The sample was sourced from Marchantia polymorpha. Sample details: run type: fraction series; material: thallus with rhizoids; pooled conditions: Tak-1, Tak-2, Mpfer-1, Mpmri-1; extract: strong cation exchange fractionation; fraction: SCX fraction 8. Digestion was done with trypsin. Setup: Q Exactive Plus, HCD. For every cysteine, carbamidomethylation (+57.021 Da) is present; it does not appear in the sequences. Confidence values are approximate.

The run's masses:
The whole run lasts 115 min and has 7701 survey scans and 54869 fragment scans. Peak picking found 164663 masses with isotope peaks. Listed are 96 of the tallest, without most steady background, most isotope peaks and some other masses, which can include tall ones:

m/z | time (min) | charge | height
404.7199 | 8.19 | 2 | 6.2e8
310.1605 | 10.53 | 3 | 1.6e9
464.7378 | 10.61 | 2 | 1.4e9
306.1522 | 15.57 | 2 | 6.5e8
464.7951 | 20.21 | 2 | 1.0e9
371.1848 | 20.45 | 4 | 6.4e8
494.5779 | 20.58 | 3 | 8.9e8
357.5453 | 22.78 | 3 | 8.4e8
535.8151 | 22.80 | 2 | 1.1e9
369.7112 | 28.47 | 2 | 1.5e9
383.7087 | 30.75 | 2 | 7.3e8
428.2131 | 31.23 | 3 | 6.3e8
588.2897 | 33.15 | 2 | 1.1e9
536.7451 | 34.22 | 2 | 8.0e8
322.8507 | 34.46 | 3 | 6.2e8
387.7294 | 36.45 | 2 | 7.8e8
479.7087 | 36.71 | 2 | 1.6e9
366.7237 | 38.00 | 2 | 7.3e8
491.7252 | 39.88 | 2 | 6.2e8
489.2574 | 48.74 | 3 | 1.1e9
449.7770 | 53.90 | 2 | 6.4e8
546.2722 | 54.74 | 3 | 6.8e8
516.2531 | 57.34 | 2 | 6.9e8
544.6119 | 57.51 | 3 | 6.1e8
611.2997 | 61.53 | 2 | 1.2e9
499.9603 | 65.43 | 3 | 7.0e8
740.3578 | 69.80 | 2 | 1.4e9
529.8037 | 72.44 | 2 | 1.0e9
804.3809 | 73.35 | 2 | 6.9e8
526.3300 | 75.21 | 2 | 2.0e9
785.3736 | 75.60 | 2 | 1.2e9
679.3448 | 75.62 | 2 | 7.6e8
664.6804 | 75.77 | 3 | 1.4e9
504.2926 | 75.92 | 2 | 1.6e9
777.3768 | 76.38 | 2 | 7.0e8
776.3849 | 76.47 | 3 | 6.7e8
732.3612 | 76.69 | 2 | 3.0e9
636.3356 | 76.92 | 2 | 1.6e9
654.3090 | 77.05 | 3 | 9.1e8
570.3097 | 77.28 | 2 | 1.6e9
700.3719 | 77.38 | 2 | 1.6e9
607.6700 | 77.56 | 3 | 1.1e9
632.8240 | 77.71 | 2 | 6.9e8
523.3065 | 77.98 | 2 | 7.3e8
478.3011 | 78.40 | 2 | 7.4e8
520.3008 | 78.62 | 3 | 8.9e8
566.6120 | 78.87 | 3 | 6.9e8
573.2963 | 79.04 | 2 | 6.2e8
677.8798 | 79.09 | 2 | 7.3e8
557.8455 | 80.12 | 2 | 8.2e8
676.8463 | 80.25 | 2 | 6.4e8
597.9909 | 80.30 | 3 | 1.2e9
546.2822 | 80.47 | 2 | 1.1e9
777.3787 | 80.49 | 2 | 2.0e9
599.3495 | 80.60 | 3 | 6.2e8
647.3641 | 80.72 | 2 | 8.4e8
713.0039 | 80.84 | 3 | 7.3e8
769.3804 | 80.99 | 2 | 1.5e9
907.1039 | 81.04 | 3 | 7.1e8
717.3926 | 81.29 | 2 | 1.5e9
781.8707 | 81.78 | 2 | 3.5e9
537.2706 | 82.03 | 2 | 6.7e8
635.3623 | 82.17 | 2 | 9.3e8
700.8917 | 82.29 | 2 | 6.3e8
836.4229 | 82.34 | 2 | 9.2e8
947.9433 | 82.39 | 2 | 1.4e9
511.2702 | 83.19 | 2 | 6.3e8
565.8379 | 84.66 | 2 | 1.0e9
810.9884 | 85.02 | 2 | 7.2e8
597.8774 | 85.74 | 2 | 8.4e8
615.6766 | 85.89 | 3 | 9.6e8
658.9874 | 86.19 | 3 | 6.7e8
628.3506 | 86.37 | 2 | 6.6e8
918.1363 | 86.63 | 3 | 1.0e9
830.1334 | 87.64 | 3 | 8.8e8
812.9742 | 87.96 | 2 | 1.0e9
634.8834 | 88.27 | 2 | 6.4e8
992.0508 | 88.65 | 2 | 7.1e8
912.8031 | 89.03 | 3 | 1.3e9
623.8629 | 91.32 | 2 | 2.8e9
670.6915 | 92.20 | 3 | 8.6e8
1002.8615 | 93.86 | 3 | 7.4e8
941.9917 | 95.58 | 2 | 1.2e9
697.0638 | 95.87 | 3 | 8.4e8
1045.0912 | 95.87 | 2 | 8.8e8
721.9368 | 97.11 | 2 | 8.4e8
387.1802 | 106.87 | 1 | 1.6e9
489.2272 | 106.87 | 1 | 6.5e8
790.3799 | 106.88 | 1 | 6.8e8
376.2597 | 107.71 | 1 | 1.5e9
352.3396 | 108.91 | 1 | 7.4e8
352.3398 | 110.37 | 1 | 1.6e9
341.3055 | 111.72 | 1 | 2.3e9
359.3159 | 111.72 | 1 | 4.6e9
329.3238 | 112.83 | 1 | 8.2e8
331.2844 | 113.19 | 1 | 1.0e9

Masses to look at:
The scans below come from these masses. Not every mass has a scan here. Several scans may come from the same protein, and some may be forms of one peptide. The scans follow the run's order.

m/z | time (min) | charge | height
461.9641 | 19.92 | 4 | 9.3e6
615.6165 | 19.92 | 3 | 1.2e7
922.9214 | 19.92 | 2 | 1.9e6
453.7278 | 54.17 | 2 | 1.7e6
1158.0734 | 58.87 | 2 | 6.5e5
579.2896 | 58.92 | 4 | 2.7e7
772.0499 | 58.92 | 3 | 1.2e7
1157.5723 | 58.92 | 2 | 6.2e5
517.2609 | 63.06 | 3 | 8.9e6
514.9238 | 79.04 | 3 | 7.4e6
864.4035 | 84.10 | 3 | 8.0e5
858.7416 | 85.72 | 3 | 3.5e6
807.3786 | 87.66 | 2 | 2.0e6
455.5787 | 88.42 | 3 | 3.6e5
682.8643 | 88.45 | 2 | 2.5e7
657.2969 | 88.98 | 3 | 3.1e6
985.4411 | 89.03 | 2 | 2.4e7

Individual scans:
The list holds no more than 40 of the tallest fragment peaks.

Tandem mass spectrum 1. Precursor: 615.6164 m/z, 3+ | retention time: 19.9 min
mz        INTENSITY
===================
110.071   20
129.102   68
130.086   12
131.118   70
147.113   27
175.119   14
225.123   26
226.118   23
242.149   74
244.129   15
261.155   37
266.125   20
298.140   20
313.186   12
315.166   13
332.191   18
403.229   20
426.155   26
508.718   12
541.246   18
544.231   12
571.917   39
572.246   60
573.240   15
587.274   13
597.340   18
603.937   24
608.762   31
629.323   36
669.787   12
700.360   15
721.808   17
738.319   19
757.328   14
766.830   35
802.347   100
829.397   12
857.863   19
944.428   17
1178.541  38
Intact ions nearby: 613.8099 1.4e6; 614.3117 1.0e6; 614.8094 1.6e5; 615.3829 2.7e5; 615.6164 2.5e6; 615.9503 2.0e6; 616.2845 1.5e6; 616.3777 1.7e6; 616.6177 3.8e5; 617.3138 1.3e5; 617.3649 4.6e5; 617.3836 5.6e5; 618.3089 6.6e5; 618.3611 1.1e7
Interpretation: LQAGHCPHDEAPEAANK
Confidence: 0.99
Marked peaks: imm(H) at 110.071; y1-H2O+ at 129.102; y1-NH3+ at 130.086; y1+ at 147.113; b2-NH3+ at 225.123; b2+ at 242.149; y2-NH3+ at 244.129; y2+ at 261.155; int. AGH at 266.125; int. EAP at 298.140; b3+ at 313.186; y6++ at 315.166; y3+ at 332.191; y4+ at 403.229; int. AGHC at 426.155; b9++ at 508.718; y10++ at 541.246; b10++ at 573.240; b11++ at 608.762; y6+ at 629.323; y12++ at 669.787; y7+ at 700.360; b13++ at 721.808; y13++ at 738.319; b14++ at 757.328; y14++ at 766.830; y15++ at 802.347; y8+ at 829.397; y16-NH3++ at 857.863; y9+ at 944.428; y11+ at 1178.541

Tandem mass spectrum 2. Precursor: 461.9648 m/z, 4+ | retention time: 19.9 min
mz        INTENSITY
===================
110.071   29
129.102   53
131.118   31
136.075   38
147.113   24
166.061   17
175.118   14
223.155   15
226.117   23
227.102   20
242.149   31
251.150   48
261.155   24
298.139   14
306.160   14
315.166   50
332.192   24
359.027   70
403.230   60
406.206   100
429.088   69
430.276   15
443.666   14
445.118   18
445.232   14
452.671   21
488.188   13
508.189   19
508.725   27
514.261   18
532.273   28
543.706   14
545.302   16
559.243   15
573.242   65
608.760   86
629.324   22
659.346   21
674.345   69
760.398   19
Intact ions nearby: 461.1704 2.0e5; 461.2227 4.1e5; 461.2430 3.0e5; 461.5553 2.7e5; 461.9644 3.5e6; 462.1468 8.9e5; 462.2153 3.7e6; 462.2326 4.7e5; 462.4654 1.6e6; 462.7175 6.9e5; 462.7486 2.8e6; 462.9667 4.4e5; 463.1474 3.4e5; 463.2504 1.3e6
Same neutral mass as scan 1, in a different charge state and at about the same time. The peaks in common include scan 1's b10++, b11++, y1+, y2+, y3+, y4+, y6+ and y6++.
Interpretation: LQAGHCPHDEAPEAANK
Confidence: 0.99
Marked peaks: imm(H) at 110.071; y1-H2O+ at 129.102; y1+ at 147.113; int. PE at 227.102; b2+ at 242.149; y2+ at 261.155; int. EAP at 298.139; y6-H2O++ at 306.160; y6++ at 315.166; y3+ at 332.192; y4+ at 403.230; b9++ at 508.725; y5-H2O+ at 514.261; y5+ at 532.273; b10++ at 573.242; b11++ at 608.760; y6+ at 629.324

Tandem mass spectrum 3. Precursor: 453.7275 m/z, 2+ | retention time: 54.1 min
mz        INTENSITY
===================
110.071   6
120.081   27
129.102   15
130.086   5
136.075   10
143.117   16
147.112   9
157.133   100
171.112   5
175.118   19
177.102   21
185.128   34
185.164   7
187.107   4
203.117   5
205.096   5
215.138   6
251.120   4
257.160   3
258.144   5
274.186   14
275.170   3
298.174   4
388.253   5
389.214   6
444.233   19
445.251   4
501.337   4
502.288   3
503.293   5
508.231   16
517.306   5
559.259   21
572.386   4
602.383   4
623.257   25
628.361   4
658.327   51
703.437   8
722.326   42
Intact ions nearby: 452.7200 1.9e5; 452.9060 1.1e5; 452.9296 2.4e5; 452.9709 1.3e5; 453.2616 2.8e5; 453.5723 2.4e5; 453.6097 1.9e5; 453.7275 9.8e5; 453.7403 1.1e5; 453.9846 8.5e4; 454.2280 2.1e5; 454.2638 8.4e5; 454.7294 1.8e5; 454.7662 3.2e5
Interpretation: AIVDWM[+15.9949]R
Confidence: 0.65
Marked peaks: a2+ at 157.133; y1+ at 175.118; b2+ at 185.128; y3-CH4SO+ at 444.233; y3+ at 508.231; y4-CH4SO+ at 559.259; y4+ at 623.257; y5-CH4SO+ at 658.327; y5+ at 722.326

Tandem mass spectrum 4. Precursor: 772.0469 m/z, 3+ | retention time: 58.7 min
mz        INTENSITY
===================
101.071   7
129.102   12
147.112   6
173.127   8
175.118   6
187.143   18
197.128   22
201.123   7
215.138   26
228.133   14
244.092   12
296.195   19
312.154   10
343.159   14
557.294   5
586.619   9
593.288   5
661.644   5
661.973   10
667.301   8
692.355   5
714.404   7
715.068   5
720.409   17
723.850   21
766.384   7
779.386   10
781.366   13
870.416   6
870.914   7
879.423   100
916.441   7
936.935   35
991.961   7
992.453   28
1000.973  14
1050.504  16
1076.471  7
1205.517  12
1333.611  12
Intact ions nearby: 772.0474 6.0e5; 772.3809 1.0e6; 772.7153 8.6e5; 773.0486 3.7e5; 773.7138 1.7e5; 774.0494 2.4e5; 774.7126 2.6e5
Interpretation: LTVQDPVDIKECHSVETSTR
Confidence: 0.99
Marked peaks: imm(Q) at 101.071; int. TV-CO at 173.127; y1+ at 175.118; a2+ at 187.143; b2-H2O+ at 197.128; int. TV at 201.123; b2+ at 215.138; int. VQ at 228.133; int. QD at 244.092; b3-H2O+ at 296.195; int. DPV at 312.154; int. VQD at 343.159; b5+ at 557.294; y5+ at 593.288; y6+ at 692.355; y12++ at 723.850; y7+ at 779.386; y13++ at 781.366; y15-H2O++ at 870.416; y15-NH3++ at 870.914; y15++ at 879.423; y8+ at 916.441; y16++ at 936.935; y17-H2O++ at 991.961; y17-NH3++ at 992.453; y17++ at 1000.973; y18++ at 1050.504; y9+ at 1076.471; y10+ at 1205.517; y11+ at 1333.611

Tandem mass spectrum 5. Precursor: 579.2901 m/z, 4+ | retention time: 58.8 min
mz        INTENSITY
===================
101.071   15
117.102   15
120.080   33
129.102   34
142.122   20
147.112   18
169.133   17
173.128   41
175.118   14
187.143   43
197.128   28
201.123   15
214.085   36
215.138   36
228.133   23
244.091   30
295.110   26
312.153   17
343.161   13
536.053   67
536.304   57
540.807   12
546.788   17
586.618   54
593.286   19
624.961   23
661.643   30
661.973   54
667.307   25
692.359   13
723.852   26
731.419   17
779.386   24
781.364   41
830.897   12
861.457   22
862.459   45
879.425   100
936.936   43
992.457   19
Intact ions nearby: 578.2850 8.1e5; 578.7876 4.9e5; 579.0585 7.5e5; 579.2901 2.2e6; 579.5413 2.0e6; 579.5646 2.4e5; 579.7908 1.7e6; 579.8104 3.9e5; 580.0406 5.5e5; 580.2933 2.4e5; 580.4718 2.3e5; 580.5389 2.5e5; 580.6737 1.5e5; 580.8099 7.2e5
The same neutral mass as scan 4, in a different charge state and at about the same time. Shared peaks include that scan's y1+, y5+, y6+, y7+, y12++, y13++, y15++ and y16++.
Interpretation: LTVQDPVDIKECHSVETSTR
Confidence: 0.99
Marked peaks: imm(Q) at 101.071; int. TV-CO at 173.128; y1+ at 175.118; a2+ at 187.143; b2-H2O+ at 197.128; int. TV at 201.123; b2+ at 215.138; int. VQ at 228.133; int. QD at 244.091; int. DPV at 312.153; int. VQD at 343.161; y15+++ at 586.618; y5+ at 593.286; y16+++ at 624.961; y11++ at 667.307; y6+ at 692.359; y12++ at 723.852; y7+ at 779.386; y13++ at 781.364; y14++ at 830.897; y15++ at 879.425; y16++ at 936.936; y17-NH3++ at 992.457

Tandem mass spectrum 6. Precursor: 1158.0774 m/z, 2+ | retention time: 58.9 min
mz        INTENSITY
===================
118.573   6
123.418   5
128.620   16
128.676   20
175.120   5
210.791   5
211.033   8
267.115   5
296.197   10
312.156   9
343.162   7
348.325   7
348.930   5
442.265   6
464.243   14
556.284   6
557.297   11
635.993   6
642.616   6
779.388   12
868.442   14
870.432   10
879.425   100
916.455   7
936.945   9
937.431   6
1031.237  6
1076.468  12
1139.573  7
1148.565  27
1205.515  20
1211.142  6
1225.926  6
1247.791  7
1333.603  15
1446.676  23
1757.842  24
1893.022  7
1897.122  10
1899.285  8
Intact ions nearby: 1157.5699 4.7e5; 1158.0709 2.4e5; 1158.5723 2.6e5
Interpretation: LTVQDPVDIKECHSVETSTR isolated at M+1
Confidence: 0.99
Marked peaks: y1+ at 175.120; b3-H2O+ at 296.197; int. DPV at 312.156; int. VQD at 343.162; b4+ at 442.265; y4+ at 464.243; b5+ at 557.297; y7+ at 779.388; b8+ at 868.442; y15-H2O++ at 870.432; y15++ at 879.425; y8+ at 916.455; y16++ at 936.945; y9+ at 1076.468; parent-H2O++ at 1148.565; y10+ at 1205.515; y11+ at 1333.603; y12+ at 1446.676; y15+ at 1757.842

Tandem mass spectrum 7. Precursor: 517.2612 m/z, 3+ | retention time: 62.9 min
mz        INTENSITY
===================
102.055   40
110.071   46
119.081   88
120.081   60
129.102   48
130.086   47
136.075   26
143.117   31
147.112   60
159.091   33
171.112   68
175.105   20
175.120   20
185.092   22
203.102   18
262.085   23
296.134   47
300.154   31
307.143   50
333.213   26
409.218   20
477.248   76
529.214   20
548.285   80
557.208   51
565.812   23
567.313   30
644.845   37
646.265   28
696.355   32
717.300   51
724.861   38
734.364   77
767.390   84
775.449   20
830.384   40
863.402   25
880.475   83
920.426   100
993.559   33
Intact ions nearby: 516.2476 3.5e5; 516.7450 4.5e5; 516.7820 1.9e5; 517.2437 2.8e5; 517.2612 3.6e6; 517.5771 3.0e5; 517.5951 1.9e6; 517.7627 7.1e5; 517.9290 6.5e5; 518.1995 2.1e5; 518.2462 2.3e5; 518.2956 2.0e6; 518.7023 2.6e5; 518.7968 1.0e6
Interpretation: TCTGHILAESFSVK
Confidence: 0.99
Marked peaks: imm(E) at 102.055; imm(H) at 110.071; imm(F) at 120.081; y1-H2O+ at 129.102; y1-NH3+ at 130.086; y1+ at 147.112; b2+ at 262.085; int. TGH at 296.134; y3+ at 333.213; int. TGHI at 409.218; a5+ at 529.214; b5+ at 557.208; y10++ at 565.812; y5+ at 567.313; y12++ at 644.845; y6+ at 696.355; y13++ at 724.861; y7+ at 767.390; y8+ at 880.475; y9+ at 993.559

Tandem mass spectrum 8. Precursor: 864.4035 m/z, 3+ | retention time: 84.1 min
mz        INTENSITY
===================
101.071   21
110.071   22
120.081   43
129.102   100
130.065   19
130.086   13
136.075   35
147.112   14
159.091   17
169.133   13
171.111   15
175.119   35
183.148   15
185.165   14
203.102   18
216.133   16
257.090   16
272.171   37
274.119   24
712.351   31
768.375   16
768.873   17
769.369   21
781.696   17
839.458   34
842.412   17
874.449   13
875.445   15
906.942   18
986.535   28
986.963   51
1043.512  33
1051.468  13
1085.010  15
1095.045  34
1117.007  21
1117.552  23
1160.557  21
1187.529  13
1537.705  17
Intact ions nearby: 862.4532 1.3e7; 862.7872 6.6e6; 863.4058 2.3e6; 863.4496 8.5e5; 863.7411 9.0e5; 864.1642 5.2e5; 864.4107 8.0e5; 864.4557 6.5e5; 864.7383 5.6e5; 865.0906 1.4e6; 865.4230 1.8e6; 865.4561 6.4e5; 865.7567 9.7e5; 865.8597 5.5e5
Interpretation: TEQM[+15.9949]LCEFIWTRPN[+0.9840]SETIYR
Confidence: 0.70
Marked peaks: imm(Q) at 101.071; imm(F) at 120.081; imm(Y) at 136.075; imm(W) at 159.091; y1+ at 175.119; a2+ at 203.102; y11++ at 712.351; y6+ at 768.375; y13++ at 842.412; y14++ at 906.942; y15++ at 986.963; y16++ at 1043.512; y17++ at 1117.007

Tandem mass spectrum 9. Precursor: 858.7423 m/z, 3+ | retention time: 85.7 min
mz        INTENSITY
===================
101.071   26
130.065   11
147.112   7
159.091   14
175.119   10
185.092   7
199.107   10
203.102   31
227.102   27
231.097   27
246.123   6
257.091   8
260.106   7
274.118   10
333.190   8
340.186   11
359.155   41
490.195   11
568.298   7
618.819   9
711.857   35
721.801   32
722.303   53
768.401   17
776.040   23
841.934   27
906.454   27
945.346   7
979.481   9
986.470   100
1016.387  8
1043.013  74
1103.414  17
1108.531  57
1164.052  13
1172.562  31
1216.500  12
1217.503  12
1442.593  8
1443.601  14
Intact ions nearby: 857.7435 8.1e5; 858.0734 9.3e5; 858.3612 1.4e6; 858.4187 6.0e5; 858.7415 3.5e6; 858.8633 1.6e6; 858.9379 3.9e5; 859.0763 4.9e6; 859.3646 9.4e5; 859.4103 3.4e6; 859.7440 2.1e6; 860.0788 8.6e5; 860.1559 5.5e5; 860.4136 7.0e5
Interpretation: TEQMLCEFIWTRPNSETIYR
Confidence: 0.99
Marked peaks: imm(Q) at 101.071; imm(W) at 159.091; y1+ at 175.119; a2+ at 203.102; b2+ at 231.097; int. QM at 260.106; b3+ at 359.155; b4+ at 490.195; y9++ at 568.298; y10++ at 618.819; y11++ at 711.857; y13++ at 841.934; y14++ at 906.454; y8+ at 979.481; y15++ at 986.470; y16++ at 1043.013; y17++ at 1108.531; y18-NH3++ at 1164.052; y18++ at 1172.562

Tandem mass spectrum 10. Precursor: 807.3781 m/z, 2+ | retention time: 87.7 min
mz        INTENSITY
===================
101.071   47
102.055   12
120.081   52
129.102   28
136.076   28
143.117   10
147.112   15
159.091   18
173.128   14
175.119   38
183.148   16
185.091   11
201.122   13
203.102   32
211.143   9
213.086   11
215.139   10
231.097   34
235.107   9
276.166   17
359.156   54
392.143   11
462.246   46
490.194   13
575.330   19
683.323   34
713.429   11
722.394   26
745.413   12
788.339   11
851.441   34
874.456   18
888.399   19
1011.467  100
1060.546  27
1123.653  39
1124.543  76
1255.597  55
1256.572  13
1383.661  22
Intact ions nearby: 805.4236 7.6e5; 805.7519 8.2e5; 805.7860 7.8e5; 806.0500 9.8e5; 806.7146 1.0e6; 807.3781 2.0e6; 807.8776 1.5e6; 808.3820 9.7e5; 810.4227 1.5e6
Against scan 9, the neutral mass is about 960.46 Da lighter. Shared peaks include scan 9's b2+, b3+, b4+ and y1+.
Interpretation: TEQMLCEFIWTR
Confidence: 0.99
Marked peaks: imm(Q) at 101.071; imm(E) at 102.055; imm(F) at 120.081; imm(W) at 159.091; y1+ at 175.119; a2+ at 203.102; b2-H2O+ at 213.086; b2+ at 231.097; y2+ at 276.166; b3+ at 359.156; y3+ at 462.246; b4+ at 490.194; y4+ at 575.330; y10-H2O++ at 683.323; y5+ at 722.394; y6+ at 851.441; y7+ at 1011.467; y8+ at 1124.543; y9+ at 1255.597; y10+ at 1383.661

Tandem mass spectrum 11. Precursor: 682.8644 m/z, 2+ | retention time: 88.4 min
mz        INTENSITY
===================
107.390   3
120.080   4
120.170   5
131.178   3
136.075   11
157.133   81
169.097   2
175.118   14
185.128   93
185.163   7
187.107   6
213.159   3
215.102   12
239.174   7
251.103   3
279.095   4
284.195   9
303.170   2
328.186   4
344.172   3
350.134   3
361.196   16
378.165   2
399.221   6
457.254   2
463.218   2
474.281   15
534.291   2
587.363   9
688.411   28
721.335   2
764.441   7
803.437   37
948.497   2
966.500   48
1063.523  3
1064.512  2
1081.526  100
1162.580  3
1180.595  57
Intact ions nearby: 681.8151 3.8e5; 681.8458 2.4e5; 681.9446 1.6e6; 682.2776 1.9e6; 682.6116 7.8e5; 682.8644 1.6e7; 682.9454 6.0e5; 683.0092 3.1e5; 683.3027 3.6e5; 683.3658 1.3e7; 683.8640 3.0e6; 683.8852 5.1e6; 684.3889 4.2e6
Interpretation: ALVDYDTLLWR
Confidence: 0.99
Marked peaks: imm(Y) at 136.075; a2+ at 157.133; y1+ at 175.118; b2+ at 185.128; int. LV-CO at 185.163; int. VD-CO at 187.107; int. LV at 213.159; int. VD at 215.102; int. DY-CO at 251.103; int. DY at 279.095; b3+ at 284.195; int. LVD at 328.186; y2-NH3+ at 344.172; y2+ at 361.196; int. VDY at 378.165; b4+ at 399.221; y3-NH3+ at 457.254; y3+ at 474.281; y4+ at 587.363; y5+ at 688.411; y6+ at 803.437; y7-H2O+ at 948.497; y7+ at 966.500; y8-H2O+ at 1063.523; y8+ at 1081.526; y9-H2O+ at 1162.580; y9+ at 1180.595

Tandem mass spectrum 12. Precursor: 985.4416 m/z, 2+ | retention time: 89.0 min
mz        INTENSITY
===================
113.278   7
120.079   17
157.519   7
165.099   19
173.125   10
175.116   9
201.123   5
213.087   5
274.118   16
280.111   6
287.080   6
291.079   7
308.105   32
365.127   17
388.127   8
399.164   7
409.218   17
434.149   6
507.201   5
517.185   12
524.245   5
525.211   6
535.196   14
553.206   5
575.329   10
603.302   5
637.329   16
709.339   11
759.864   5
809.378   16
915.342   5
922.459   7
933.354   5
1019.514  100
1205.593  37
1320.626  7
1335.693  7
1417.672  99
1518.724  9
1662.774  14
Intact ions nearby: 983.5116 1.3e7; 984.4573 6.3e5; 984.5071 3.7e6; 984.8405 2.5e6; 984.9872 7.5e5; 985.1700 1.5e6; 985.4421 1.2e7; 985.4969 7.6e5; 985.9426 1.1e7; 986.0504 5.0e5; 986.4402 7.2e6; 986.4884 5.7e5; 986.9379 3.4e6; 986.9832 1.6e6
Interpretation: FCGSTPDWPLGDLDAYR
Confidence: 0.99
Marked peaks: imm(F) at 120.079; y1+ at 175.116; int. PD at 213.087; a2+ at 280.111; b2+ at 308.105; b3+ at 365.127; int. PDW at 399.164; y3+ at 409.218; b4-H2O+ at 434.149; y4+ at 524.245; a5+ at 525.211; b5-H2O+ at 535.196; b5+ at 553.206; y10++ at 603.302; y5+ at 637.329; y12++ at 709.339; y13++ at 759.864; y7+ at 809.378; y8+ at 922.459; b8-H2O+ at 933.354; y9+ at 1019.514; y10+ at 1205.593; y11+ at 1320.626; y12+ at 1417.672; y13+ at 1518.724; y15+ at 1662.774

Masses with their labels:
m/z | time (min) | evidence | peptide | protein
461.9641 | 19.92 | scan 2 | LQAGHCPHDEAPEAANK | AB hydrolase-1 domain-containing protein (A0A176WS10)
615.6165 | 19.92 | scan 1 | LQAGHCPHDEAPEAANK | AB hydrolase-1 domain-containing protein (A0A176WS10)
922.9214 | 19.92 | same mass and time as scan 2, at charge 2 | LQAGHCPHDEAPEAANK | AB hydrolase-1 domain-containing protein (A0A176WS10)
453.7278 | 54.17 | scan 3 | AIVDWM[+15.9949]R (uncertain) | AB hydrolase-1 domain-containing protein (A0A176WS10), if the peptide is right
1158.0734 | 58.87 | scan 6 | LTVQDPVDIKECHSVETSTR isolated at M+1 | a variant or close relative of Uncharacterized protein (A0AAF6B0G0)
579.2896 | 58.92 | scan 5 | LTVQDPVDIKECHSVETSTR | a variant or close relative of Uncharacterized protein (A0AAF6B0G0)
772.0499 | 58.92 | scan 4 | LTVQDPVDIKECHSVETSTR | a variant or close relative of Uncharacterized protein (A0AAF6B0G0)
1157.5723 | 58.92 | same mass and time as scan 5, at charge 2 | LTVQDPVDIKECHSVETSTR | a variant or close relative of Uncharacterized protein (A0AAF6B0G0)
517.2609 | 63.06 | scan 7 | TCTGHILAESFSVK | Uncharacterized protein (A0AAF6B0G0)
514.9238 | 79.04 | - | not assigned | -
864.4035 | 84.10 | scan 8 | TEQM[+15.9949]LCEFIWTRPN[+0.9840]SETIYR (uncertain) | a variant or close relative of Uncharacterized protein (A0AAF6B0G0), if the peptide is right
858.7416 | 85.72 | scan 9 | TEQMLCEFIWTRPNSETIYR | a variant or close relative of Uncharacterized protein (A0AAF6B0G0)
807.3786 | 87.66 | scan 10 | TEQMLCEFIWTR | a variant or close relative of Uncharacterized protein (A0AAF6B0G0)
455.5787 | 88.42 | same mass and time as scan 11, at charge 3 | ALVDYDTLLWR | AB hydrolase-1 domain-containing protein (A0A176WS10)
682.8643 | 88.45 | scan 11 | ALVDYDTLLWR | AB hydrolase-1 domain-containing protein (A0A176WS10)
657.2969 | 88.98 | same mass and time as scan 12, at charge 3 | FCGSTPDWPLGDLDAYR | a variant or close relative of Uncharacterized protein (A0AAF6B0G0)
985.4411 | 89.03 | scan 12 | FCGSTPDWPLGDLDAYR | a variant or close relative of Uncharacterized protein (A0AAF6B0G0)

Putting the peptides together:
- Scans 1, 2 and 11: 2 peptides of AB hydrolase-1 domain-containing protein (AXG93_4491s1130, A0A176WS10). These scans cover residues 218-228 and 423-439 of its 455 residues. Scan 3 may belong here too.
- Scans 4, 5, 6, 7, 9, 10 and 12: 5 peptides of Uncharacterized protein (Mp_3g13580, A0AAF6B0G0) or of its close relatives. Scan 8 may belong here too.